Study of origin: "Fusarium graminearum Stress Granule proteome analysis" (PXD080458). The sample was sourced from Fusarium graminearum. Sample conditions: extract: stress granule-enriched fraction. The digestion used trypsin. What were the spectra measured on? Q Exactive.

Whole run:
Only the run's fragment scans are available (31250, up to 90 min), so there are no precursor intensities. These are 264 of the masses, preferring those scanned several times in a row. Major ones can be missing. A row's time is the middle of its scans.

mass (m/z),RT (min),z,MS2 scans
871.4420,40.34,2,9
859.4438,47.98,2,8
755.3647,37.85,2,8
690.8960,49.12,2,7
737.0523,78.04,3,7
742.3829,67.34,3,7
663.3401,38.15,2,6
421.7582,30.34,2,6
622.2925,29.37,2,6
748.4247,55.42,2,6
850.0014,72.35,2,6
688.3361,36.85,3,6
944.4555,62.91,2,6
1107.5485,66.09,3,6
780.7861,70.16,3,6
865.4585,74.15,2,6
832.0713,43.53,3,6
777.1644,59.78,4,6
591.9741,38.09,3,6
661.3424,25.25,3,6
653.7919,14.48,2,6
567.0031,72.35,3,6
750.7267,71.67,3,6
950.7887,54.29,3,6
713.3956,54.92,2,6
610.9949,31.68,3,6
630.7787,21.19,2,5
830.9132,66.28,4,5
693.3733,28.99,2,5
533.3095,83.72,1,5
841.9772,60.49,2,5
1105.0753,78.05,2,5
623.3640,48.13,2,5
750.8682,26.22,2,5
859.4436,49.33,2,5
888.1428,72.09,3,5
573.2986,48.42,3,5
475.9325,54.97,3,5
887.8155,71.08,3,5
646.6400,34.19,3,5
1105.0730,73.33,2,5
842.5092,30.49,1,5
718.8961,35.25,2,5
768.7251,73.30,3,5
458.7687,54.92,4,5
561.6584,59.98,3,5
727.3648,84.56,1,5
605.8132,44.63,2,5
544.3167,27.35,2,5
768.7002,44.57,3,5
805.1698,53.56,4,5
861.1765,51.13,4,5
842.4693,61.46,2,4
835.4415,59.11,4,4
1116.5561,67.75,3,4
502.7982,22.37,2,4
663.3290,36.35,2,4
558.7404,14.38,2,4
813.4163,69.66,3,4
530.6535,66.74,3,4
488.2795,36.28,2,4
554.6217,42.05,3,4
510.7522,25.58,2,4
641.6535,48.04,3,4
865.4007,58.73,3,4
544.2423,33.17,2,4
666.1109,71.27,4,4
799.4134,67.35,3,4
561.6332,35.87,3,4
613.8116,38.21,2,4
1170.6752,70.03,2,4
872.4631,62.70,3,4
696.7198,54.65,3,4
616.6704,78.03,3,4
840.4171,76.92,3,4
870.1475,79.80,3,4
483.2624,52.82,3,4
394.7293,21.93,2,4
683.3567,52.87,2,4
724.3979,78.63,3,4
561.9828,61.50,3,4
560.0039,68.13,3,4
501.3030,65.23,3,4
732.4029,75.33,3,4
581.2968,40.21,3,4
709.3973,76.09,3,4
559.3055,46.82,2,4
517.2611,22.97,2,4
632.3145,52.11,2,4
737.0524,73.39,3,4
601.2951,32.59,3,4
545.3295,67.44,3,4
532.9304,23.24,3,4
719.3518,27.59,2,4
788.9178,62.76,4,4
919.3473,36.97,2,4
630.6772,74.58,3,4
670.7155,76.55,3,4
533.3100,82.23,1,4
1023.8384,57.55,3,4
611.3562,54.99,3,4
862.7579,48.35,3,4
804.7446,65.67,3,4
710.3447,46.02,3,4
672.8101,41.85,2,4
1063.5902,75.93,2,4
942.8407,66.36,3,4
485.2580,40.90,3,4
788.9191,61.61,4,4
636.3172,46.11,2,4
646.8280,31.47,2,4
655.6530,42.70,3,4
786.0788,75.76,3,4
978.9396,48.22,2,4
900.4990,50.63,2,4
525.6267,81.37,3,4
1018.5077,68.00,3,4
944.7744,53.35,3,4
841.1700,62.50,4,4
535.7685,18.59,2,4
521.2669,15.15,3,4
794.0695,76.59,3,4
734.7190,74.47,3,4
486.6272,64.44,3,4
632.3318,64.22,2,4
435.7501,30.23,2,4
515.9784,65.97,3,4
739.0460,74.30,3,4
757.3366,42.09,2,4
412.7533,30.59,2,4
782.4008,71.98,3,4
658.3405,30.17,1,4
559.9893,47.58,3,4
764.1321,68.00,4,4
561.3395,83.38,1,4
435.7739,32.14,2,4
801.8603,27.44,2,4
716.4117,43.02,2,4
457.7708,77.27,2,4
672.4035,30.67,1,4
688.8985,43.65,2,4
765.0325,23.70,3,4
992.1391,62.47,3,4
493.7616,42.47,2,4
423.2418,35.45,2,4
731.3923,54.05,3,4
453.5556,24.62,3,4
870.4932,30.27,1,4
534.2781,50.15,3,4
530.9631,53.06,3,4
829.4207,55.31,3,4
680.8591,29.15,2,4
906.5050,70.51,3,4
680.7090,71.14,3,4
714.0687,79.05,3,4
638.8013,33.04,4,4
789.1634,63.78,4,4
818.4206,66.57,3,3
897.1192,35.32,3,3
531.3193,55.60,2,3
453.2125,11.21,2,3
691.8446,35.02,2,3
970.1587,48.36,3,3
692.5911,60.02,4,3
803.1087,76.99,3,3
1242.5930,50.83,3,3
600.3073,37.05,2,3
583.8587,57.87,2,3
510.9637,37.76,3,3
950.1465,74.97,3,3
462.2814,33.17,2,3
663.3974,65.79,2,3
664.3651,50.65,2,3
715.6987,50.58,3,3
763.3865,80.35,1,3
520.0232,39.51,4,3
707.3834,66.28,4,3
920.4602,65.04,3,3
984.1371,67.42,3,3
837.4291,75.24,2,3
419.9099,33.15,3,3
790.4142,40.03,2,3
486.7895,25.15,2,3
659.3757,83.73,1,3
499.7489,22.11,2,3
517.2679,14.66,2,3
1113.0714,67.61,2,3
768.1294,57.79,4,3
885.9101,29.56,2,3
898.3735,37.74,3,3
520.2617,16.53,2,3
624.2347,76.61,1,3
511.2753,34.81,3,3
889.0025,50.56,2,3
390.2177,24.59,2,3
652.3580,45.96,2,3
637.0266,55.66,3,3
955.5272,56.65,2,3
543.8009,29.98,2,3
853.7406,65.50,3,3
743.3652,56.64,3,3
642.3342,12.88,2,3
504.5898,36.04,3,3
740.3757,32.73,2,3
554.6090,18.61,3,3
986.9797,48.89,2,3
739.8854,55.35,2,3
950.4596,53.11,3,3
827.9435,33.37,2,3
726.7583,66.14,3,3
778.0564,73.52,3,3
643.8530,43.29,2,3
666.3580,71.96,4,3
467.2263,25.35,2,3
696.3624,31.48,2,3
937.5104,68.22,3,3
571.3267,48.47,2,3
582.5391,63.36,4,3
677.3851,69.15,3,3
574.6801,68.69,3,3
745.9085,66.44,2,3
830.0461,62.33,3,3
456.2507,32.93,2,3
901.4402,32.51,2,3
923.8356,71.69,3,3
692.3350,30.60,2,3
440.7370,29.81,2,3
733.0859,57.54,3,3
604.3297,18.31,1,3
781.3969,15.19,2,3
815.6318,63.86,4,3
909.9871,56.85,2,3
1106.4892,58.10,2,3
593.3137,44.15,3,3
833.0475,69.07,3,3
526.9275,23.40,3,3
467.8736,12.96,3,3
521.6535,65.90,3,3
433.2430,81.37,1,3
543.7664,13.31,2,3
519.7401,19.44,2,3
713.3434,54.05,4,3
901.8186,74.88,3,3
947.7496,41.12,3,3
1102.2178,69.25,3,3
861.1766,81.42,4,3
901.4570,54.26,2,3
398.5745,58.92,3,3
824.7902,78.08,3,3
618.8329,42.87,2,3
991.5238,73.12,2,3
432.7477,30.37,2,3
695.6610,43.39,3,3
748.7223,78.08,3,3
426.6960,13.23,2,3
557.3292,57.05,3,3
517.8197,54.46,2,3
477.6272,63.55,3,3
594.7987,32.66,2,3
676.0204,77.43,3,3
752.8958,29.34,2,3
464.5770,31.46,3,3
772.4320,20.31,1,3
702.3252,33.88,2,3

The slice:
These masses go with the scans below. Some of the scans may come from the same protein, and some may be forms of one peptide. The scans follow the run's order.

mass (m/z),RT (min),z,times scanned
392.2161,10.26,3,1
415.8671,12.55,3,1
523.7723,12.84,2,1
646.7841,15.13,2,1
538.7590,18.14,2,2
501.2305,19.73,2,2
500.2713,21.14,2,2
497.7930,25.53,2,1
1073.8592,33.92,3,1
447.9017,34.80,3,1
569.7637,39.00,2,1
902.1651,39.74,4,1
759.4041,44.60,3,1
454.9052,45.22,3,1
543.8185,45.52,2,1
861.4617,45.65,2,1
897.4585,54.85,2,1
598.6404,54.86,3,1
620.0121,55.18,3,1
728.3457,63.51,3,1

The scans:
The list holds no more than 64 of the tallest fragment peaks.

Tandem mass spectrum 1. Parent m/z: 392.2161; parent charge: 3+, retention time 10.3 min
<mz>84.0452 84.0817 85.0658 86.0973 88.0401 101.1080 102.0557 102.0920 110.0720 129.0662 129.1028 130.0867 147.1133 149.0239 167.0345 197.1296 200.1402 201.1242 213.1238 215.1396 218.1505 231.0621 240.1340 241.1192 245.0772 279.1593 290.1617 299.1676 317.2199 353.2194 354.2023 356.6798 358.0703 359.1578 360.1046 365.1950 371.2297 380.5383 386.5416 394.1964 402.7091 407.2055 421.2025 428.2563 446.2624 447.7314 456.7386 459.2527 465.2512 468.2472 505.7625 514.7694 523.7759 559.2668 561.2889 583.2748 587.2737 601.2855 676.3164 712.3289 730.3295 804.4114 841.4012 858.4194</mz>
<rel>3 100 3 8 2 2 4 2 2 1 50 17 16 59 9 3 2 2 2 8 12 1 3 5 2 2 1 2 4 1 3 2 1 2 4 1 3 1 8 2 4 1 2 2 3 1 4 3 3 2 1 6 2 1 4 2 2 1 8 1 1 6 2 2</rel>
Proposed peptide: KEIKDDEVAK, firm, 99%
Protein: Uncharacterized protein (MDCFG202_LOCUS232159, A0A8H3PS59, Gibberella zeae)
Peak labels: 84.08 is imm(K-NH3), 129.10 is y1-H2O, 130.09 is y1-NH3, 147.11 is y1, 218.15 is y2, 86.10 is imm(L/I), 386.54 is parent-NH3^3+, 676.32 is y6, 804.41 is y7, 514.77 is b9^2+, 241.12 is b2-NH3, 561.29 is y5, 102.06 is imm(E), 317.22 is y3, 360.10 is int. DDE, 402.71 is y7^2+, 371.23 is b3, 84.05 is imm(E-H2O), 446.26 is y4, 459.25 is y8^2+, 240.13 is b2-H2O, 354.20 is b3-NH3, 356.68 is b6-NH3^2+, 200.14 is y2-H2O, 101.11 is a1, 394.20 is y7-NH3^2+, 201.12 is y2-NH3, 299.17 is b5-NH3^2+, 88.04 is imm(D), 858.42 is b7, 523.78 is y9^2+, 428.26 is y4-H2O, 841.40 is b7-NH3, 421.20 is b7-NH3^2+, 359.16 is int. KDD, 353.22 is b3-H2O, 505.76 is b9-H2O^2+, 365.20 is b6^2+

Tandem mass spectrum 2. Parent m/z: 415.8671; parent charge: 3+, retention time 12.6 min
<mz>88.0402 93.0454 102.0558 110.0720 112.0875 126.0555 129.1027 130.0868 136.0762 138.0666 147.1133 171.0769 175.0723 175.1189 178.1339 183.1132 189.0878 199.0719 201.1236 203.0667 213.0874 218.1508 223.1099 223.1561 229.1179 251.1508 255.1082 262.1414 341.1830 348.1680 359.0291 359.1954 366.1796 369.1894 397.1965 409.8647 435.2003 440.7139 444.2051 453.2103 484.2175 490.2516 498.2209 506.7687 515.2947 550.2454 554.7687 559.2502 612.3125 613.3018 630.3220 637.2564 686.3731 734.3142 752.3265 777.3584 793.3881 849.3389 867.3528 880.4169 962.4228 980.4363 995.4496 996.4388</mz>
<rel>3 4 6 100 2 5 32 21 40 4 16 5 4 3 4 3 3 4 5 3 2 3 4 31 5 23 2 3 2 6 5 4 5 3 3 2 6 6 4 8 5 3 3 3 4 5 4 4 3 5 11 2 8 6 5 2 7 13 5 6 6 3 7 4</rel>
Proposed peptide: HLDSYDRPDK, firm, 99%
Protein: Uncharacterized protein (MDCFG202_LOCUS232159, A0A8H3PS59, Gibberella zeae)
Peak labels: 110.07 is imm(H), 136.08 is imm(Y), 129.10 is y1-H2O, 223.16 is a2, 251.15 is b2, 130.09 is y1-NH3, 147.11 is y1, 630.32 is y5, 453.21 is b4, 995.45 is y8, 793.39 is y6, 880.42 is y7, 348.17 is b3-H2O, 435.20 is b4-H2O, 440.71 is y7^2+, 550.25 is b9^2+, 366.18 is b3, 229.12 is int. LD, 484.22 is b8-NH3^2+, 613.30 is y5-NH3, 201.12 is int. LD-CO, 359.20 is y3, 175.07 is int. DS-CO, 444.21 is b7^2+, 515.29 is y4, 554.77 is y9^2+, 369.19 is int. DRP, 88.04 is imm(D), 203.07 is int. DS, 397.20 is y6^2+, 612.31 is y5-H2O, 262.14 is y2, 112.09 is imm(R-NH3), 213.09 is int. PD, 341.18 is y3-H2O, 409.86 is parent-H2O^3+

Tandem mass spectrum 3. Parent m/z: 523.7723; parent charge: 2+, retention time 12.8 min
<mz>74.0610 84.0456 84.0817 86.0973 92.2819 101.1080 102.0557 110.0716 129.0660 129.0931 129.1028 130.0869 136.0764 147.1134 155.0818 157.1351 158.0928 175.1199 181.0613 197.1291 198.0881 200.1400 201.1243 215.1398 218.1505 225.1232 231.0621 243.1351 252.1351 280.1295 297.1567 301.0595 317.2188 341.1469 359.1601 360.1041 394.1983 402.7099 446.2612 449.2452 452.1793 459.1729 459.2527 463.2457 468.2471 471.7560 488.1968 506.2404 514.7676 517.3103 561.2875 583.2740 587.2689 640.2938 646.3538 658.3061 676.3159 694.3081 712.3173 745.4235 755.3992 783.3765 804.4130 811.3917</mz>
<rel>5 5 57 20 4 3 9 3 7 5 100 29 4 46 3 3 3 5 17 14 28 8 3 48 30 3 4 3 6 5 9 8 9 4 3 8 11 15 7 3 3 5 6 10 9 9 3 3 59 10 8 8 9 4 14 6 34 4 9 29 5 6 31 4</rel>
Against scan 1, the neutral mass is about 128.10 Da lighter. Recurring here: scan 1's y2, y3, y4, y5, y6, y7, y7^2+ and y8^2+. Shifted by that mass: that scan's b3 to 243.14 (b2 here).
Proposed peptide: EIKDDEVAK, firm, 99%
Protein: Uncharacterized protein (MDCFG202_LOCUS232159, A0A8H3PS59, Gibberella zeae)
Peak labels: 129.10 is y1-H2O, 514.77 is parent-H2O^2+, 84.08 is imm(K-NH3), 215.14 is a2, 147.11 is y1, 676.32 is y6, 804.41 is y7, 218.15 is y2, 130.09 is y1-NH3, 86.10 is imm(L/I), 402.71 is y7^2+, 394.20 is y7-NH3^2+, 712.32 is b6-H2O, 317.22 is y3, 468.25 is b4-H2O, 102.06 is a1, 200.14 is y2-H2O, 360.10 is int. DDE, 561.29 is y5, 583.27 is b5-H2O, 446.26 is y4, 658.31 is y6-H2O, 459.25 is y8^2+, 84.05 is imm(E-H2O), 459.17 is int. DDEV, 811.39 is b7-H2O, 231.06 is int. DD, 359.16 is int. KDD, 101.11 is imm(K), 488.20 is int. KDDE, 201.12 is y2-NH3, 243.14 is b2, 225.12 is b2-H2O

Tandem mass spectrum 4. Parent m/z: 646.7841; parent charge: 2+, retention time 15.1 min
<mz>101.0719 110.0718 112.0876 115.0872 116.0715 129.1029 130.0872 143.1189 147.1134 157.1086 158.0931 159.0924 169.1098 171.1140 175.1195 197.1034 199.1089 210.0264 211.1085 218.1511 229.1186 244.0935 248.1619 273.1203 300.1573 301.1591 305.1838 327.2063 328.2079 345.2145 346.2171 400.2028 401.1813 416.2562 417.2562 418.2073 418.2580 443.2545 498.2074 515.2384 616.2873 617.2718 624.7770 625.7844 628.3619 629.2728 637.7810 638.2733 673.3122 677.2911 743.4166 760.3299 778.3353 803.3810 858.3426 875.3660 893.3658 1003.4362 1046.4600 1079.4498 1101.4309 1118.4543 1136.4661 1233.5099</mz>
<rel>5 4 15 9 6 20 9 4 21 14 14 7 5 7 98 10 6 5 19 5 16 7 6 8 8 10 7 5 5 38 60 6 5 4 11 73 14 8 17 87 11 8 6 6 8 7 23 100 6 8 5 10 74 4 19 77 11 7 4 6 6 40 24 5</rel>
Proposed peptide: RGWDTGSDQDR, firm, 99%
Protein: Methyltransferase type 11 domain-containing protein (FUG_LOCUS431678, A0A2H3FDY1, Gibberella zeae)
Peak labels: 638.27 is parent-NH3^2+, 175.12 is y1, 515.24 is b4, 875.37 is b8, 778.34 is y7, 418.21 is y3, 1118.45 is b10, 1136.47 is y10, 637.78 is parent-H2O^2+, 858.34 is b8-NH3, 498.21 is b4-NH3, 112.09 is imm(R-NH3), 157.11 is y1-H2O, 158.09 is y1-NH3, 893.37 is y8, 616.29 is b5, 197.10 is b2-NH3, 273.12 is y2-NH3, 677.29 is y6, 1003.44 is b9, 244.09 is int. DQ, 159.09 is imm(W), 1101.43 is b10-NH3, 673.31 is b6, 1079.45 is y9, 401.18 is y3-NH3, 101.07 is imm(Q)

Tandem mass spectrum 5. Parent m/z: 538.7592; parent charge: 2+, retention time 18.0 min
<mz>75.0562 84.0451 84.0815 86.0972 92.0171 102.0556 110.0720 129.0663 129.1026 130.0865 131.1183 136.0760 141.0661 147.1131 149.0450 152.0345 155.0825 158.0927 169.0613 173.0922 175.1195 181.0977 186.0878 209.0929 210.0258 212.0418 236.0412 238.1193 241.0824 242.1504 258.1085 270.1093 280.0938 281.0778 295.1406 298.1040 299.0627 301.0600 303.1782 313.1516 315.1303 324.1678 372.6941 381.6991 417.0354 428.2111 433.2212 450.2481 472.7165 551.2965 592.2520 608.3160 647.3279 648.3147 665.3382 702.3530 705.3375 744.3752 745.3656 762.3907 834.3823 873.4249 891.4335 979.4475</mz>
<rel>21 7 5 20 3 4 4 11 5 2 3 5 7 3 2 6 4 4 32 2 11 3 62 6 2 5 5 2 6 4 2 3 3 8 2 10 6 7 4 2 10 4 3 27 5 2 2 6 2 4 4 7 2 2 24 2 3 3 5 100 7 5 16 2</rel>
Proposed peptide: GQEPGGTFQR, firm, 99%
Protein: Methyltransferase type 11 domain-containing protein (FUG_LOCUS431678, A0A2H3FDY1, Gibberella zeae)
Peak labels: 762.39 is y7, 186.09 is b2, 169.06 is b2-NH3, 381.70 is y7^2+, 665.34 is y6, 891.43 is y8, 175.12 is y1, 315.13 is b3, 298.10 is b3-NH3, 608.32 is y5, 84.05 is imm(E-H2O), 450.25 is y3, 745.37 is y7-NH3, 873.42 is y8-H2O, 102.06 is imm(E), 324.17 is y6-H2O^2+, 551.30 is y4, 303.18 is y2, 158.09 is a2, 155.08 is int. PG, 744.38 is y7-H2O, 372.69 is y7-H2O^2+, 647.33 is y6-H2O, 648.31 is y6-NH3, 258.11 is int. QE, 313.15 is int. PGGT, 433.22 is y3-NH3

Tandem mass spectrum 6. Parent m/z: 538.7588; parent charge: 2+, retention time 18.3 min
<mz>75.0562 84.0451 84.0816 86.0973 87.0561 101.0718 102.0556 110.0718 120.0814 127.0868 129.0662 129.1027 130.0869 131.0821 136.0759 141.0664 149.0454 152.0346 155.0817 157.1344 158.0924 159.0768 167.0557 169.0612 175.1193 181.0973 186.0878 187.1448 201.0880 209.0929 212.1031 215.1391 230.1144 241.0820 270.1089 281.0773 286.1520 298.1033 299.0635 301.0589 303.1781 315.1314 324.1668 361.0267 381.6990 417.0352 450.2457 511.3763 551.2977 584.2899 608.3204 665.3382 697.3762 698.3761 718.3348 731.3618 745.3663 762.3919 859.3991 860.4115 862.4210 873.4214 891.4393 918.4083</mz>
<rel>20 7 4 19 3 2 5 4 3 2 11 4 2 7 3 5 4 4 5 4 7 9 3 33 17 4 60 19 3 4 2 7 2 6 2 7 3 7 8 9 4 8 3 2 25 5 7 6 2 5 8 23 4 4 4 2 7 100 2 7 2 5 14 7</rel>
The same precursor as scan 5 and at about the same time. Recurring here: that scan's y2, y3, y4, y5, y6, y7, y7^2+ and y8.
Proposed peptide: GQEPGGTFQR, firm, 99%
Protein: Methyltransferase type 11 domain-containing protein (FUG_LOCUS431678, A0A2H3FDY1, Gibberella zeae)
Peak labels: 762.39 is y7, 186.09 is b2, 169.06 is b2-NH3, 381.70 is y7^2+, 665.34 is y6, 175.12 is y1, 891.44 is y8, 159.08 is int. GT, 608.32 is y5, 315.13 is b3, 84.05 is imm(E-H2O), 131.08 is int. GT-CO, 745.37 is y7-NH3, 450.25 is y3, 298.10 is b3-NH3, 158.09 is a2, 141.07 is int. GT-H2O, 155.08 is int. PG, 873.42 is y8-H2O, 102.06 is imm(E), 303.18 is y2, 286.15 is y2-NH3, 120.08 is imm(F), 324.17 is y6-H2O^2+, 101.07 is imm(Q), 212.10 is int. PGG, 127.09 is int. PG-CO, 551.30 is y4

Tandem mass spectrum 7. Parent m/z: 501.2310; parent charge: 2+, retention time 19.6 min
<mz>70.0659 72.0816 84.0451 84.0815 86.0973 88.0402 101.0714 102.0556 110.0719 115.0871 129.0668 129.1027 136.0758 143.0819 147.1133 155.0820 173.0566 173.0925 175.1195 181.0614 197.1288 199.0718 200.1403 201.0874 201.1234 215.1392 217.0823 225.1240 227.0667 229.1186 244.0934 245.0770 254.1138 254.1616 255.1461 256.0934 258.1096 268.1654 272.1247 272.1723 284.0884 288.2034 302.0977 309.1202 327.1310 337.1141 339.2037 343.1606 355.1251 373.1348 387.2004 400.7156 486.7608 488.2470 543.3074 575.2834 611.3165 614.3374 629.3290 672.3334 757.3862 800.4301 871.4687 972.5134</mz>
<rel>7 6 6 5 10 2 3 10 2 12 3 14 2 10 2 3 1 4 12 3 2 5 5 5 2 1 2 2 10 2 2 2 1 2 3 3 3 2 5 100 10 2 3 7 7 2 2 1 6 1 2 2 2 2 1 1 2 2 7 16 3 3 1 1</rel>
Proposed peptide: EDGAELDPR, firm, 99%
Protein: Methyltransferase type 11 domain-containing protein (FUG_LOCUS431678, A0A2H3FDY1, Gibberella zeae)
Peak labels: 272.17 is y2, 175.12 is y1, 86.10 is imm(L/I), 102.06 is a1, 284.09 is b3-H2O, 227.07 is b2-H2O, 629.33 is y5, 70.07 is imm(P), 84.05 is imm(E-H2O), 355.13 is b4-H2O, 201.09 is int. AE, 173.09 is int. AE-CO, 101.07 is int. GA-CO, 757.39 is y7, 302.10 is b3, 129.07 is int. GA, 255.15 is y2-NH3, 258.11 is int. GAE, 217.08 is a2, 201.12 is int. LD-CO, 245.08 is b2, 229.12 is int. LD, 611.32 is y5-H2O, 254.16 is y2-H2O, 88.04 is imm(D), 244.09 is int. DGA, 387.20 is y3, 373.13 is b4, 173.06 is int. DG

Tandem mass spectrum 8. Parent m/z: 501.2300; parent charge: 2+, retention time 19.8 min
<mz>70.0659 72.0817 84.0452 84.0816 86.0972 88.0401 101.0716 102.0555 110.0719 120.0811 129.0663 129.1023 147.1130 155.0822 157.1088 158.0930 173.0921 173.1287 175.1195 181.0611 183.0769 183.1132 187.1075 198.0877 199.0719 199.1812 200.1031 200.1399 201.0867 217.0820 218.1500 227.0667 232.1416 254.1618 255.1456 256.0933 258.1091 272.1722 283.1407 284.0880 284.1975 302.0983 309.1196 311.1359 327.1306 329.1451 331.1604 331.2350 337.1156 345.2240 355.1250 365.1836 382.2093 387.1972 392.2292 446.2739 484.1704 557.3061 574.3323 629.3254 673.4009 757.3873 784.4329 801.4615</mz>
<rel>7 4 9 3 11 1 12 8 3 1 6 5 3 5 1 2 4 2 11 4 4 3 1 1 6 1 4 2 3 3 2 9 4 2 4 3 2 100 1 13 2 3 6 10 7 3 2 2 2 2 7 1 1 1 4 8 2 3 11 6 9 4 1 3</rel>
Same precursor as scan 7 and at about the same time. Shared peaks include scan 7's b3, y1, y2, y3, y5 and y7.
Proposed peptide: EDGAELDPR, firm, 99%
Protein: Methyltransferase type 11 domain-containing protein (FUG_LOCUS431678, A0A2H3FDY1, Gibberella zeae)
Peak labels: 272.17 is y2, 284.09 is b3-H2O, 101.07 is int. GA-CO, 175.12 is y1, 86.10 is imm(L/I), 84.05 is imm(E-H2O), 227.07 is b2-H2O, 102.06 is a1, 70.07 is imm(P), 355.13 is b4-H2O, 629.33 is y5, 129.07 is int. GA, 173.09 is int. AE-CO, 255.15 is y2-NH3, 757.39 is y7, 183.08 is int. AE-H2O, 201.09 is int. AE, 302.10 is b3, 217.08 is a2, 484.17 is b5-H2O, 258.11 is int. GAE, 254.16 is y2-H2O, 158.09 is y1-NH3, 157.11 is y1-H2O, 387.20 is y3, 88.04 is imm(D)

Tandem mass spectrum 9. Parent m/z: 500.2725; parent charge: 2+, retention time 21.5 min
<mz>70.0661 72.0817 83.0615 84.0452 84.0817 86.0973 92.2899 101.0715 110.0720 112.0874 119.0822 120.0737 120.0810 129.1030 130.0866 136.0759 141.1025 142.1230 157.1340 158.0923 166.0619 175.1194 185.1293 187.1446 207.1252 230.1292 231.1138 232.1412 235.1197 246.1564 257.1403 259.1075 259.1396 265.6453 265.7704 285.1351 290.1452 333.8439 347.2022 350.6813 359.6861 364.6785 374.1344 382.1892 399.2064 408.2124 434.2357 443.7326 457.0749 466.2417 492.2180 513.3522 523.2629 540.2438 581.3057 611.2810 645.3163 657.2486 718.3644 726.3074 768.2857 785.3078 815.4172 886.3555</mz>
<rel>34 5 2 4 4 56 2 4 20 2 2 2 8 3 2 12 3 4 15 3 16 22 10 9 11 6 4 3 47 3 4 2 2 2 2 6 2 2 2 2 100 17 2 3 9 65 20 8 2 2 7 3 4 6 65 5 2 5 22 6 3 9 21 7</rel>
Proposed peptide: IAPHFSATR, firm, 99%
Protein: Methyltransferase type 11 domain-containing protein (FUG_LOCUS431678, A0A2H3FDY1, Gibberella zeae)
Peak labels: 359.69 is y6^2+, 581.31 is y5, 408.21 is y7^2+, 86.10 is imm(L/I), 235.12 is int. PH, 70.07 is imm(P), 718.36 is y6, 175.12 is y1, 815.42 is y7, 110.07 is imm(H), 434.24 is y4, 157.13 is a2, 207.13 is int. PH-CO, 185.13 is b2, 399.21 is y7-H2O^2+, 120.08 is imm(F), 443.73 is y8^2+, 285.14 is int. HF, 257.14 is int. HF-CO, 158.09 is y1-NH3, 382.19 is int. PHF, 112.09 is imm(R-NH3), 347.20 is y3, 259.14 is y2-NH3, 350.68 is y6-H2O^2+

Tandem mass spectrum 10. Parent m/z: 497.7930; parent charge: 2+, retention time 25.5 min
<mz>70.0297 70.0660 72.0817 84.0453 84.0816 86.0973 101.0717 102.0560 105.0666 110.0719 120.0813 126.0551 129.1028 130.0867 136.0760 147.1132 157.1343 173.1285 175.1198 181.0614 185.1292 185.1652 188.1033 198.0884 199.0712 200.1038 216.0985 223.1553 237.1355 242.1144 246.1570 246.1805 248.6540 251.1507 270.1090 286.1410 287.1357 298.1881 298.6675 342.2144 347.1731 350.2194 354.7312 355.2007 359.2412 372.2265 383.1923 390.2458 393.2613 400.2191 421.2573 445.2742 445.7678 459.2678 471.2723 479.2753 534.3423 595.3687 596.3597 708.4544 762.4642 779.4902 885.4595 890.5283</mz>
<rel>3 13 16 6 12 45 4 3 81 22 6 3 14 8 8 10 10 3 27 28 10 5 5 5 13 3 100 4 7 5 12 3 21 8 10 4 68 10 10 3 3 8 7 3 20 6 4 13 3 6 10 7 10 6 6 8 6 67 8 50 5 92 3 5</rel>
Proposed peptide: SQALVHLAR, firm, 99%
Protein: Methyltransferase type 11 domain-containing protein (FUG_LOCUS431678, A0A2H3FDY1, Gibberella zeae)
Peak labels: 216.10 is b2, 779.49 is y7, 287.14 is b3, 595.37 is y5, 708.45 is y6, 86.10 is imm(L/I), 175.12 is y1, 110.07 is imm(H), 248.65 is y4^2+, 359.24 is y3, 72.08 is imm(V), 199.07 is b2-NH3, 390.25 is y7^2+, 246.16 is y2, 445.77 is y8-NH3^2+, 421.26 is int. ALVH, 298.19 is y5^2+, 270.11 is b3-NH3, 185.13 is int. AL, 157.13 is int. AL-CO, 350.22 is int. LVH, 479.28 is y4-NH3, 251.15 is int. HL, 237.14 is int. VH, 354.73 is y6^2+, 400.22 is b4, 84.05 is imm(Q-NH3), 372.23 is a4, 188.10 is a2, 762.46 is y7-NH3, 890.53 is y8-NH3, 198.09 is b2-H2O, 223.16 is int. HL-CO, 101.07 is imm(Q), 383.19 is b4-NH3, 200.10 is int. QA, 342.21 is y3-NH3

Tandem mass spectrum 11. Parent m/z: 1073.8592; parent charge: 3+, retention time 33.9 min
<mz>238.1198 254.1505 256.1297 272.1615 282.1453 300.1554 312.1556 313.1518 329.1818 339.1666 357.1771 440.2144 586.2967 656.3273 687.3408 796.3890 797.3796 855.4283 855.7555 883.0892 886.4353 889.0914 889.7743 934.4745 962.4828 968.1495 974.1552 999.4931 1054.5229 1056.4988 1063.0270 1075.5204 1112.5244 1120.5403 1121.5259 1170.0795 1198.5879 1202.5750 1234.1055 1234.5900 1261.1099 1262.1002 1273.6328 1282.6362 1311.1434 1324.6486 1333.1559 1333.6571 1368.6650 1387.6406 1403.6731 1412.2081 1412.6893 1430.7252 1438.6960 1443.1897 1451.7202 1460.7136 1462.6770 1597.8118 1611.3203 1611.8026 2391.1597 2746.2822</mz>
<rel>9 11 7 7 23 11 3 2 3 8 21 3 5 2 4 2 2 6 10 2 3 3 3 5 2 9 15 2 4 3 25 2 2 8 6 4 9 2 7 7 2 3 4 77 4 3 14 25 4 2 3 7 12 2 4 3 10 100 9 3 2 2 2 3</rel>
Proposed peptide: (+42.01)-ASVPSATPAGVDQENRPLGQQTSAQTPAQDR, firm, 99%
Protein: Methyltransferase type 11 domain-containing protein (FUG_LOCUS431678, A0A2H3FDY1, Gibberella zeae)
Peak labels: 1460.71 is y28^2+, 1282.64 is y24^2+, 1333.66 is y25^2+ 13C, 1063.03 is y19^2+, 282.15 is b3-H2O, 357.18 is int. PSAT, 1333.16 is y25^2+, 300.16 is b3, 1451.72 is y28-H2O^2+, 1198.59 is y22^2+, 238.12 is int. PSA-H2O, 1120.54 is y20^2+, 256.13 is int. PSA, 1412.21 is y27^2+, 1234.11 is y23^2+, 272.16 is a3, 934.47 is y17^2+, 586.30 is y5, 1368.67 is y26^2+, 1054.52 is y19-NH3^2+, 1170.08 is y21^2+, 1273.63 is y24-H2O^2+, 687.34 is y6, 1324.65 is y25-NH3^2+, 1597.81 is y15, 440.21 is int. PAGVD, 1403.67 is y27-NH3^2+, 886.44 is y8, 1056.50 is y10-H2O, 656.33 is b7, 1387.64 is y13, 962.48 is b11-H2O, 797.38 is y7-H2O, 1202.58 is y11

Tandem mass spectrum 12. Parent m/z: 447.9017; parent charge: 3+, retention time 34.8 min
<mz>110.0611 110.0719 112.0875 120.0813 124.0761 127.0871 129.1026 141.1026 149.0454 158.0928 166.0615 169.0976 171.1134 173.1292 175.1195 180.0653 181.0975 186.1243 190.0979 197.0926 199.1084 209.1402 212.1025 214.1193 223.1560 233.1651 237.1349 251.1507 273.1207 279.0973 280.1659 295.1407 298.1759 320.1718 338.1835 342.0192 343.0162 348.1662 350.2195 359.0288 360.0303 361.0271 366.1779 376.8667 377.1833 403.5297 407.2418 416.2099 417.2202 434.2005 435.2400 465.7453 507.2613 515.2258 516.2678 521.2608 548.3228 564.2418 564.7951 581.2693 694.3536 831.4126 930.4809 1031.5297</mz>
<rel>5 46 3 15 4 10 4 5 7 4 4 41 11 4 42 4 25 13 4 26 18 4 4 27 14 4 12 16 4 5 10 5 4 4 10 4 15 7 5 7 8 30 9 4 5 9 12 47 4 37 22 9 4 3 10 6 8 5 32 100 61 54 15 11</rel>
Proposed peptide: VNPTVHIFGSDR, firm, 99%
Protein: Methyltransferase type 11 domain-containing protein (FUG_LOCUS431678, A0A2H3FDY1, Gibberella zeae)
Peak labels: 581.27 is y5, 694.35 is y6, 831.41 is y7, 416.21 is y7^2+, 110.07 is imm(H), 175.12 is y1, 434.20 is y4, 564.80 is y10^2+, 214.12 is b2, 197.09 is b2-NH3, 181.10 is int. PT-H2O, 199.11 is int. PT, 251.15 is int. HI, 930.48 is y8, 120.08 is imm(F), 223.16 is int. HI-CO, 186.12 is a2, 237.13 is int. VH, 171.11 is int. PT-CO, 1031.53 is y9, 338.18 is int. TVH, 280.17 is int. PTV-H2O, 516.27 is y9^2+, 465.75 is y8^2+, 548.32 is int. PTVHI, 564.24 is y5-NH3, 350.22 is int. VHI, 377.18 is y3, 209.14 is int. VH-CO, 376.87 is y10^3+, 298.18 is int. PTV, 158.09 is y1-NH3, 212.10 is int. NP, 507.26 is y9-H2O^2+, 273.12 is y2-NH3, 320.17 is int. TVH-H2O, 112.09 is imm(R-NH3)

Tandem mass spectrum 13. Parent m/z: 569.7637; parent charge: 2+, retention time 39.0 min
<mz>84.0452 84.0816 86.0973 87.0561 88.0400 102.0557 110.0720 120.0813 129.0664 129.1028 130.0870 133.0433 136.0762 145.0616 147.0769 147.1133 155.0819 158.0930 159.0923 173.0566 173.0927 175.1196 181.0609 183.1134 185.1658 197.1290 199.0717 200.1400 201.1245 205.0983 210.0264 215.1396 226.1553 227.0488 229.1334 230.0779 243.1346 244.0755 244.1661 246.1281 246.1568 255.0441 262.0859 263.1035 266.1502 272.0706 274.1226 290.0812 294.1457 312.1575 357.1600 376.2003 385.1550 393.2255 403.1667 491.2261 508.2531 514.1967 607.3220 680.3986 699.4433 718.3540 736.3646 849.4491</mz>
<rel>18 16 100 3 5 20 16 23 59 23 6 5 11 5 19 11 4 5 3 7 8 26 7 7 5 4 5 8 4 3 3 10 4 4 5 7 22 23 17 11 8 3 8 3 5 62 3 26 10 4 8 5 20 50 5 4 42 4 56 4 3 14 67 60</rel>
Proposed peptide: EC(+57.02)LEVDFAR, firm, 99%
Protein: Uncharacterized protein (MDCFG202_LOCUS232159, A0A8H3PS59, Gibberella zeae)
Peak labels: 86.10 is imm(L/I), 736.36 is y6, 272.07 is b2-H2O, 849.45 is y7, 607.32 is y5, 393.23 is y3, 508.25 is y4, 175.12 is y1, 290.08 is b2, 120.08 is imm(F), 243.13 is int. LE, 102.06 is a1, 385.16 is b3-H2O, 84.05 is imm(E-H2O), 718.35 is y6-H2O, 246.13 is int. C(+57.02)L-CO, 215.14 is int. LE-CO, 246.16 is y2, 262.09 is a2, 376.20 is y3-NH3, 403.17 is b3, 158.09 is y1-NH3, 88.04 is imm(D), 229.13 is y2-NH3, 133.04 is imm(C(cam)), 514.20 is b4-H2O, 491.23 is y4-NH3, 274.12 is int. C(+57.02)L, 263.10 is int. DF

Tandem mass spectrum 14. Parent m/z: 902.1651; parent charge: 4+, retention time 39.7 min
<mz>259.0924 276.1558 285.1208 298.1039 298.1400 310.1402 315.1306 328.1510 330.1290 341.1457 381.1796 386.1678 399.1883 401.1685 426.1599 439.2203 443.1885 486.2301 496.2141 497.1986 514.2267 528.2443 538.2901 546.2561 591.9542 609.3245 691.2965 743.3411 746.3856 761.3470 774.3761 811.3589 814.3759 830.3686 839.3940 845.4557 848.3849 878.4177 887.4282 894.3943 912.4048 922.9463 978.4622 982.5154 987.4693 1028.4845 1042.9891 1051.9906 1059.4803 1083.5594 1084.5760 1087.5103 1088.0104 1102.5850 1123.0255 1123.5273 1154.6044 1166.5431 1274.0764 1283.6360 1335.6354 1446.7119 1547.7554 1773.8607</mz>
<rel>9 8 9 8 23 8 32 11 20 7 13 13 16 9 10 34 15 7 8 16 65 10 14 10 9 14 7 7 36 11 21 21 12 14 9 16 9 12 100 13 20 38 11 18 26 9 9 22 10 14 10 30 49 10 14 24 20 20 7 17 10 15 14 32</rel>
Proposed peptide: AQDQAPAETFSQSAAEEAPETYEATHVHAVYEK, firm, 99%
Protein: Methyltransferase type 11 domain-containing protein (FUG_LOCUS431678, A0A2H3FDY1, Gibberella zeae)
Peak labels: 887.43 is y15^2+, 514.23 is b5, 1088.01 is y19^2+ 13C, 922.95 is y16^2+, 746.39 is y6, 439.22 is y3, 1773.86 is y15, 315.13 is b3, 1087.51 is y19^2+, 987.47 is y17^2+, 1123.53 is y20^2+ 13C, 298.14 is int. PAE, 1051.99 is y18^2+, 811.36 is b8, 774.38 is y13^2+, 1154.60 is y10, 912.40 is b9, 1166.54 is y21^2+, 330.13 is int. AEE, 982.52 is y8, 1283.64 is y11, 845.46 is y7, 399.19 is int. PAET, 497.20 is b5-NH3, 443.19 is b4, 1446.71 is y12, 538.29 is y4, 1083.56 is y9, 609.32 is y5, 1547.76 is y13, 1123.03 is y20^2+, 894.39 is b9-H2O, 878.42 is y15-H2O^2+, 978.46 is y17-H2O^2+, 328.15 is int. PET, 546.26 is int. PAETF, 426.16 is b4-NH3, 1059.48 is b10, 401.17 is int. AAEE, 1042.99 is y18-H2O^2+, 591.95 is y15^3+, 259.09 is int. EE, 276.16 is y2, 496.21 is b5-H2O, 310.14 is int. PET-H2O, 298.10 is b3-NH3, 1274.08 is y23^2+, 486.23 is a5, 691.30 is int. PETYEA

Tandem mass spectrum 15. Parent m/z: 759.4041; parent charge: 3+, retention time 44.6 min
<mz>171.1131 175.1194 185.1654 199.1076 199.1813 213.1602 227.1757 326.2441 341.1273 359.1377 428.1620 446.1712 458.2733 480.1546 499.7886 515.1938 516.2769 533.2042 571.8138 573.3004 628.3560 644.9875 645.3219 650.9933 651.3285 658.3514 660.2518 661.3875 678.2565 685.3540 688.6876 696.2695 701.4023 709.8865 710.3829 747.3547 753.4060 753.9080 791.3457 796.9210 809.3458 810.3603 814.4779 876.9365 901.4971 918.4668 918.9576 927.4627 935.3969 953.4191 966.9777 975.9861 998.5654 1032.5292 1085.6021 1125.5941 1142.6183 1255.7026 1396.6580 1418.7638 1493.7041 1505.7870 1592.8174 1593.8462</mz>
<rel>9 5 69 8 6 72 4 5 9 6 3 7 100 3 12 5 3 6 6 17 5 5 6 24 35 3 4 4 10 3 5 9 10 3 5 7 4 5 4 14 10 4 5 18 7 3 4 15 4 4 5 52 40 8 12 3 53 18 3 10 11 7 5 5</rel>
Proposed peptide: VIIPTC(+57.02)SSYIGSPSLKDPVSR, firm, 99%
Protein: Uncharacterized protein (MDCFG202_LOCUS232159, A0A8H3PS59, Gibberella zeae)
Peak labels: 458.27 is y4, 213.16 is b2, 185.17 is a2, 1142.62 is y11, 975.99 is y18^2+, 998.57 is y9, 651.33 is y18^3+ 13C, 650.99 is y18^3+, 1255.70 is y12, 876.94 is y16^2+, 573.30 is y5, 927.46 is y17^2+, 796.92 is y15^2+, 499.79 is y9^2+, 1085.60 is y10, 701.40 is y6, 1418.76 is y13, 171.11 is int. IG, 341.13 is int. PTC(+57.02)-H2O, 696.27 is int. PTC(+57.02)SSY, 199.11 is int. PT, 1032.53 is y19^2+, 1505.79 is y14, 446.17 is int. PTC(+57.02)S, 359.14 is int. PTC(+57.02), 533.20 is int. PTC(+57.02)SS, 199.18 is int. II-CO, 571.81 is y11^2+, 688.69 is y19^3+, 326.24 is b3, 753.91 is y14^2+ 13C, 175.12 is y1, 966.98 is y18-H2O^2+, 814.48 is y7, 710.38 is y13^2+ 13C, 628.36 is y12^2+, 1592.82 is y15, 753.41 is y14^2+, 227.18 is int. II, 1125.59 is y11-NH3, 709.89 is y13^2+

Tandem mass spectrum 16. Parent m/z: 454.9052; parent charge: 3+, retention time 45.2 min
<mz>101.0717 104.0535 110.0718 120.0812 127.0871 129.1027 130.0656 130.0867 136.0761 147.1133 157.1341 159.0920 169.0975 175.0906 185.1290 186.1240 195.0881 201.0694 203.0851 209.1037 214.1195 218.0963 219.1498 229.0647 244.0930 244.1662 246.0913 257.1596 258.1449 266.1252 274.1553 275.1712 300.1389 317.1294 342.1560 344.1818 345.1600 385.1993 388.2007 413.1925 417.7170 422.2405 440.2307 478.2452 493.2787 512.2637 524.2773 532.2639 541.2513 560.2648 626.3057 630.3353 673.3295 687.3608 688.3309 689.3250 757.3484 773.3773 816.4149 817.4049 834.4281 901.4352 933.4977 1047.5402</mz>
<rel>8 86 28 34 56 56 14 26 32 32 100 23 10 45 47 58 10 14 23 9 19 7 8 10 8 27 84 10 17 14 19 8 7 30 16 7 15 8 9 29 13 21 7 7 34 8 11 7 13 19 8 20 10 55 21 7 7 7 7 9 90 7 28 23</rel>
Proposed peptide: LAMNVFGHAFQK, firm, 99%
Protein: Uncharacterized protein (MDCFG202_LOCUS232159, A0A8H3PS59, Gibberella zeae)
Peak labels: 157.13 is a2, 834.43 is y7, 104.05 is imm(M), 246.09 is int. MN, 186.12 is int. NV-CO, 129.10 is y1-H2O, 687.36 is y6, 185.13 is b2, 175.09 is int. AM-CO, 493.28 is y4, 120.08 is imm(F), 147.11 is y1, 317.13 is int. AMN, 413.19 is int. FGHA, 933.50 is y8, 110.07 is imm(H), 130.09 is y1-NH3, 203.09 is int. AM, 1047.54 is y9, 422.24 is y3, 630.34 is y5, 214.12 is int. NV, 258.14 is y2-NH3, 342.16 is int. FGH, 345.16 is int. MNV, 266.13 is int. GHA, 417.72 is y7^2+, 524.28 is y9^2+, 195.09 is int. GH, 257.16 is y2-H2O, 817.40 is y7-NH3, 209.10 is int. HA, 101.07 is imm(Q), 275.17 is y2, 218.10 is int. MN-CO, 344.18 is y6^2+

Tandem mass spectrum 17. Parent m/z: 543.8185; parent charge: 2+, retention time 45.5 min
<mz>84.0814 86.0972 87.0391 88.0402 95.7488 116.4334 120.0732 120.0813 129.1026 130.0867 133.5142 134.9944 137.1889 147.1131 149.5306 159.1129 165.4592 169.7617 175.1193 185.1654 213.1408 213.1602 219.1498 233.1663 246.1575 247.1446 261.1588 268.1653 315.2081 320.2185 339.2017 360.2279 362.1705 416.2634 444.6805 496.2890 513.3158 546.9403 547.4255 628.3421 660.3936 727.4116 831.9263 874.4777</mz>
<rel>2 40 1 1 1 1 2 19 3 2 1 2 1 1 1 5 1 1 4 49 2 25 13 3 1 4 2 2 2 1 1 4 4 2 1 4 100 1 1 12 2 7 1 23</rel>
Proposed peptide: VIFVDPGLAR, firm, 99%
Protein: Uncharacterized protein (MDCFG202_LOCUS232159, A0A8H3PS59, Gibberella zeae)
Peak labels: 513.32 is y5, 185.17 is a2, 86.10 is imm(L/I), 213.16 is b2, 874.48 is y8, 120.08 is imm(F), 219.15 is int. FV-CO, 628.34 is y6, 727.41 is y7, 360.23 is b3, 175.12 is y1, 362.17 is int. FVD, 247.14 is int. FV, 496.29 is y5-NH3, 233.17 is int. IF-CO, 261.16 is int. IF, 268.17 is int. PGL, 416.26 is y4, 339.20 is int. PGLA, 246.16 is y2, 88.04 is imm(D)

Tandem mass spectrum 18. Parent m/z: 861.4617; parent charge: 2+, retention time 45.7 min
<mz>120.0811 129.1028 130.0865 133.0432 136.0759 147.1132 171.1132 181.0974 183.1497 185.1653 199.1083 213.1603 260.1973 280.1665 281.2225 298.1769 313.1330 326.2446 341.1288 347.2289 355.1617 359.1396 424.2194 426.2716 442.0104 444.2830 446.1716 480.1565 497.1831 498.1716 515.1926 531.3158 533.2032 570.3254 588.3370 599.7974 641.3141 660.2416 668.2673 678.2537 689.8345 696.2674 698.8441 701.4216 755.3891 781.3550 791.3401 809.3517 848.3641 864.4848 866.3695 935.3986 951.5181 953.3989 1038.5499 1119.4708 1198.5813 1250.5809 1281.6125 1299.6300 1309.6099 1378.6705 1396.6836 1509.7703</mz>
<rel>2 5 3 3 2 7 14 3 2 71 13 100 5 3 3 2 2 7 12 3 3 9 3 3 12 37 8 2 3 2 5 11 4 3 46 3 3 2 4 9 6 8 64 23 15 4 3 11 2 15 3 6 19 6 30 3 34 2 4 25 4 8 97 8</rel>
Relative to scan 15, the neutral mass is about 554.28 Da lighter. Recurring here: scan 15's b2 and b3. Shifted by that mass: that scan's y7 to 260.20 (y2 here), y9 to 444.28 (y4 here), y10 to 531.32 (y5 here), y11 to 588.34 (y6 here), y12 to 701.42 (y7 here).
Proposed peptide: VIIPTC(+57.02)SSYIGSPSLK, firm, 99%
Protein: Uncharacterized protein (MDCFG202_LOCUS232159, A0A8H3PS59, Gibberella zeae)
Peak labels: 213.16 is b2, 1396.68 is y13, 185.17 is a2, 698.84 is y13^2+, 588.34 is y6, 444.28 is y4, 1198.58 is y11, 1038.55 is y10, 1299.63 is y12, 701.42 is y7, 951.52 is y9, 864.48 is y8, 755.39 is y14^2+, 171.11 is int. IG, 199.11 is int. PT, 341.13 is int. PTC(+57.02)-H2O, 531.32 is y5, 359.14 is int. PTC(+57.02), 1509.77 is y14, 1378.67 is y13-H2O, 696.27 is int. PTC(+57.02)SSY, 446.17 is int. PTC(+57.02)S, 326.24 is b3, 147.11 is y1, 689.83 is y13-H2O^2+, 129.10 is y1-H2O, 260.20 is y2, 533.20 is int. PTC(+57.02)SS, 1281.61 is y12-H2O, 641.31 is y12-H2O^2+, 347.23 is y3, 133.04 is imm(C(cam)), 570.33 is y6-H2O, 181.10 is int. PT-H2O, 426.27 is y4-H2O, 280.17 is int. PSL-H2O, 130.09 is y1-NH3, 599.80 is y11^2+, 136.08 is imm(Y), 298.18 is int. PSL

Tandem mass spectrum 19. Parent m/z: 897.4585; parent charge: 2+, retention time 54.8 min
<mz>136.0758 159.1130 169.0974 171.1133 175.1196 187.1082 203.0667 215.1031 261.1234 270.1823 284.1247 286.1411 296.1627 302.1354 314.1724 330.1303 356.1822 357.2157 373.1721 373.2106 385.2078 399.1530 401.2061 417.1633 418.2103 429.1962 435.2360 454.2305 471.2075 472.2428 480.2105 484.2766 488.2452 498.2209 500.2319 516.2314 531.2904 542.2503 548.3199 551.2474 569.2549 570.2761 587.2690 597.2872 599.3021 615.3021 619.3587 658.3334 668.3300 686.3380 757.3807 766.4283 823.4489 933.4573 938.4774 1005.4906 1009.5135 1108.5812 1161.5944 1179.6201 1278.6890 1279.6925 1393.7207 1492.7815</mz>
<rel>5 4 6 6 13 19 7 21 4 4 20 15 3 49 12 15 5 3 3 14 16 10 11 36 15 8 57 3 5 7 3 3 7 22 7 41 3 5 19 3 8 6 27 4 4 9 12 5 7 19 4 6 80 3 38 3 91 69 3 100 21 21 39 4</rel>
Proposed peptide: VSDVDVAVADGFALPYR, firm, 99%
Protein: Methyltransferase type 11 domain-containing protein (FUG_LOCUS431678, A0A2H3FDY1, Gibberella zeae)
Peak labels: 1179.62 is y11, 1009.51 is y9, 823.45 is y7, 1108.58 is y10, 435.24 is y3, 302.14 is b3, 516.23 is b5, 1393.72 is y13, 938.48 is y8, 417.16 is int. SDVD, 498.22 is b5-H2O, 215.10 is int. DV, 1279.69 is y12 13C, 1278.69 is y12, 284.12 is b3-H2O, 686.34 is b7, 187.11 is b2, 548.32 is y4, 385.21 is int. VDVA, 418.21 is y3-NH3, 330.13 is int. DVD, 286.14 is int. DVA, 373.21 is a4, 175.12 is y1, 314.17 is int. VDV, 619.36 is y5, 401.21 is b4, 615.30 is b6, 429.20 is int. DVDV, 668.33 is b7-H2O, 203.07 is int. SD, 766.43 is y6, 171.11 is int. VA, 169.10 is b2-H2O, 136.08 is imm(Y), 1492.78 is y14, 597.29 is b6-H2O, 261.12 is int. PY, 159.11 is a2, 270.18 is int. VAV, 531.29 is y4-NH3

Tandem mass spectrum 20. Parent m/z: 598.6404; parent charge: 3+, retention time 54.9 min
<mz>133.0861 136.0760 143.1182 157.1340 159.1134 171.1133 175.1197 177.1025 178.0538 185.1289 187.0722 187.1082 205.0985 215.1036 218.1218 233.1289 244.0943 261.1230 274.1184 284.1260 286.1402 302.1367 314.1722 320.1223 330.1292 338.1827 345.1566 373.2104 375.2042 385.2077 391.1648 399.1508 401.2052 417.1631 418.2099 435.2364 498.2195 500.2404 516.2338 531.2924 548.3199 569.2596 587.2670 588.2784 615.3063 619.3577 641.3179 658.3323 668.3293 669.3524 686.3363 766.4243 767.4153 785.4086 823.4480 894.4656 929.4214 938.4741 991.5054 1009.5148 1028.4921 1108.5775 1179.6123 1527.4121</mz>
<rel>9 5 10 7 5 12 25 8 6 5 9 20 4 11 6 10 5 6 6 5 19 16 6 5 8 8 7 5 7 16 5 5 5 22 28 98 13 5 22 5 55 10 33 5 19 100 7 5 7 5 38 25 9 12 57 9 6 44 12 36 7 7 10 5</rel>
Same neutral mass as scan 19, in a different charge state and at about the same time. The peaks in common include that scan's y4, y5, y6, y7, y8, y9, y10 and y11.
Proposed peptide: VSDVDVAVADGFALPYR, firm, 99%
Protein: Methyltransferase type 11 domain-containing protein (FUG_LOCUS431678, A0A2H3FDY1, Gibberella zeae)
Peak labels: 619.36 is y5, 435.24 is y3, 823.45 is y7, 548.32 is y4, 938.47 is y8, 686.34 is b7, 1009.51 is y9, 418.21 is y3-NH3, 175.12 is y1, 766.42 is y6, 417.16 is int. SDVD, 516.23 is b5, 187.11 is b2, 615.31 is b6, 286.14 is int. DVA, 302.14 is b3, 385.21 is int. VDVA, 498.22 is b5-H2O, 785.41 is b8, 171.11 is int. VA, 991.51 is y9-H2O, 215.10 is int. DV, 233.13 is int. PY-CO, 1179.61 is y11, 143.12 is int. VA-CO, 187.07 is int. AD, 338.18 is y2, 177.10 is int. GF-CO, 330.13 is int. DVD, 668.33 is b7-H2O, 1108.58 is y10, 375.20 is y6-NH3^2+, 1028.49 is b11, 157.13 is int. AL-CO, 261.12 is int. PY, 218.12 is y3^2+, 314.17 is int. VDV, 391.16 is int. ADGF, 284.13 is b3-H2O, 373.21 is a4, 136.08 is imm(Y), 185.13 is int. AL, 531.29 is y4-NH3, 401.21 is b4, 159.11 is a2, 244.09 is int. ADG, 320.12 is int. DGF, 205.10 is int. GF

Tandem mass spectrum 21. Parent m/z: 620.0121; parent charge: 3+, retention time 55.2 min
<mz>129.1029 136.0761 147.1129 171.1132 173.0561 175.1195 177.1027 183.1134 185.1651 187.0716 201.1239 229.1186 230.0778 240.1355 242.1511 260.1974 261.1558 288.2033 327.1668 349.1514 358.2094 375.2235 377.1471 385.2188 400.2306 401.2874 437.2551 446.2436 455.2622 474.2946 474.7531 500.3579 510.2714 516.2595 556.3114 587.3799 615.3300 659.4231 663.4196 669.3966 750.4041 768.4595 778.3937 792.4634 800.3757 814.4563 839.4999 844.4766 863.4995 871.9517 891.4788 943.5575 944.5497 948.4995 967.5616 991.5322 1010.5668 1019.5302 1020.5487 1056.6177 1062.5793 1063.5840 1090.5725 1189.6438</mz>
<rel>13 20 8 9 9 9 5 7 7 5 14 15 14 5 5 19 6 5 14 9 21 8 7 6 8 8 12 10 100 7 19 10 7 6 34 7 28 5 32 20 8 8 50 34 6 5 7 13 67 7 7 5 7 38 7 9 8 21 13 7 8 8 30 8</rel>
Proposed peptide: RLDMVYLGAAVLTPPGGK, firm, 99%
Protein: Uncharacterized protein (MDCFG202_LOCUS232159, A0A8H3PS59, Gibberella zeae)
Peak labels: 455.26 is y5, 778.39 is b6, 948.50 is b8, 556.31 is y6, 1090.57 is b10, 615.33 is b5, 1019.53 is b9, 358.21 is y4, 136.08 is imm(Y), 669.40 is y7, 474.75 is b8^2+, 229.12 is int. LD, 201.12 is int. LD-CO, 129.10 is y1-H2O, 446.24 is b7^2+, 171.11 is int. LG, 768.46 is y8, 1189.64 is b11, 147.11 is y1, 1063.58 is a10 13C, 1062.58 is a10, 510.27 is b9^2+, 839.50 is y9, 891.48 is b7, 967.56 is y11, 516.26 is b4, 261.16 is y3, 385.22 is b3, 242.15 is int. LGA

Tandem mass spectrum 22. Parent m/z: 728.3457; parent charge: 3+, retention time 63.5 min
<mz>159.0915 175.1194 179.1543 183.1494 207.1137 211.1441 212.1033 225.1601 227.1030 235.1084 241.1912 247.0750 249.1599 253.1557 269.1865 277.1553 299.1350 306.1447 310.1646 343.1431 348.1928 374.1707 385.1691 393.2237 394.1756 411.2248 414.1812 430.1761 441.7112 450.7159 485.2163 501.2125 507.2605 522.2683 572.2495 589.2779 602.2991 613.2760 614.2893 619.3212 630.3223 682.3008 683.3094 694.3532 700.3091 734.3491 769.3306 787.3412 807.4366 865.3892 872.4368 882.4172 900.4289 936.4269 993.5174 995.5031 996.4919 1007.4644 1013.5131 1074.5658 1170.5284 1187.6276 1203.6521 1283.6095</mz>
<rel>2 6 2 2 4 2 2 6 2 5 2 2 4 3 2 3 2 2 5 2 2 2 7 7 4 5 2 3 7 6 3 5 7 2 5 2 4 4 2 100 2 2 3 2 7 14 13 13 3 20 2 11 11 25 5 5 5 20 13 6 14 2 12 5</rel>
Proposed peptide: SPNMAAQSILYAAMDPEFAR, firm, 99%
Protein: Uncharacterized protein (MDCFG202_LOCUS232159, A0A8H3PS59, Gibberella zeae)
Peak labels: 619.32 is y5, 936.43 is y8, 865.39 is y7, 1007.46 is y9, 734.35 is y6, 1170.53 is y10, 1013.51 is b10, 769.33 is b8-H2O, 787.34 is b8, 900.43 is b9, 882.42 is b9-H2O, 393.22 is y3, 700.31 is b7, 175.12 is y1, 572.25 is b6, 310.16 is y5^2+, 501.21 is b5, 235.11 is int. YA, 995.50 is b10-H2O, 1283.61 is y11, 996.49 is b10-NH3, 602.30 is y5-NH3, 613.28 is int. PNMAAQ, 207.11 is int. YA-CO, 249.16 is int. LY-CO, 277.16 is int. LY, 485.22 is int. PNMAA, 430.18 is b4, 227.10 is int. PE, 247.08 is int. MD, 414.18 is int. PNMA, 682.30 is b7-H2O, 522.27 is y4, 306.14 is int. YAA, 343.14 is int. PNM, 374.17 is int. PEF, 348.19 is int. LYA, 212.10 is int. PN, 299.14 is b3, 872.44 is a9

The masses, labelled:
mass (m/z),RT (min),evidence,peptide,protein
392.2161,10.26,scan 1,KEIKDDEVAK,Uncharacterized protein (A0A8H3PS59)
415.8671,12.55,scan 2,HLDSYDRPDK,Uncharacterized protein (A0A8H3PS59)
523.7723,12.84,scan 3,EIKDDEVAK,Uncharacterized protein (A0A8H3PS59)
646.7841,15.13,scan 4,RGWDTGSDQDR,Methyltransferase type 11 domain-containing protein (A0A2H3FDY1)
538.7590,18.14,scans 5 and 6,GQEPGGTFQR,Methyltransferase type 11 domain-containing protein (A0A2H3FDY1)
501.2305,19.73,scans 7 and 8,EDGAELDPR,Methyltransferase type 11 domain-containing protein (A0A2H3FDY1)
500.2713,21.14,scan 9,IAPHFSATR,Methyltransferase type 11 domain-containing protein (A0A2H3FDY1)
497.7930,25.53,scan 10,SQALVHLAR,Methyltransferase type 11 domain-containing protein (A0A2H3FDY1)
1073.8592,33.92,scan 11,(+42.01)-ASVPSATPAGVDQENRPLGQQTSAQTPAQDR,Methyltransferase type 11 domain-containing protein (A0A2H3FDY1)
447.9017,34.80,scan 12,VNPTVHIFGSDR,Methyltransferase type 11 domain-containing protein (A0A2H3FDY1)
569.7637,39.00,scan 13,EC(+57.02)LEVDFAR,Uncharacterized protein (A0A8H3PS59)
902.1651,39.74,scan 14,AQDQAPAETFSQSAAEEAPETYEATHVHAVYEK,Methyltransferase type 11 domain-containing protein (A0A2H3FDY1)
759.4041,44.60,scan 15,VIIPTC(+57.02)SSYIGSPSLKDPVSR,Uncharacterized protein (A0A8H3PS59)
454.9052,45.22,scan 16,LAMNVFGHAFQK,Uncharacterized protein (A0A8H3PS59)
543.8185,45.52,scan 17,VIFVDPGLAR,Uncharacterized protein (A0A8H3PS59)
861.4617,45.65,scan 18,VIIPTC(+57.02)SSYIGSPSLK,Uncharacterized protein (A0A8H3PS59)
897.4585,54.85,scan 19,VSDVDVAVADGFALPYR,Methyltransferase type 11 domain-containing protein (A0A2H3FDY1)
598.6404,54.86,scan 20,VSDVDVAVADGFALPYR,Methyltransferase type 11 domain-containing protein (A0A2H3FDY1)
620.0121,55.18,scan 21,RLDMVYLGAAVLTPPGGK,Uncharacterized protein (A0A8H3PS59)
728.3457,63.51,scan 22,SPNMAAQSILYAAMDPEFAR,Uncharacterized protein (A0A8H3PS59)

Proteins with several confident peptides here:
- Scans 1, 2, 3, 13, 15, 16, 17, 18, 21 and 22: 10 peptides of Uncharacterized protein (MDCFG202_LOCUS232159, A0A8H3PS59, Gibberella zeae). These scans cover residues 139-156, 197-217, 231-252, 259-268, 300-319 and 328-346 of its 419 residues.
- Scans 4, 5, 6, 7, 8, 9, 10, 11, 12, 14, 19 and 20: 9 peptides of Methyltransferase type 11 domain-containing protein (FUG_LOCUS431678, A0A2H3FDY1, Gibberella zeae). These scans cover residues 2-74, 107-127, 135-160, 214-224 and 235-244 of its 296 residues.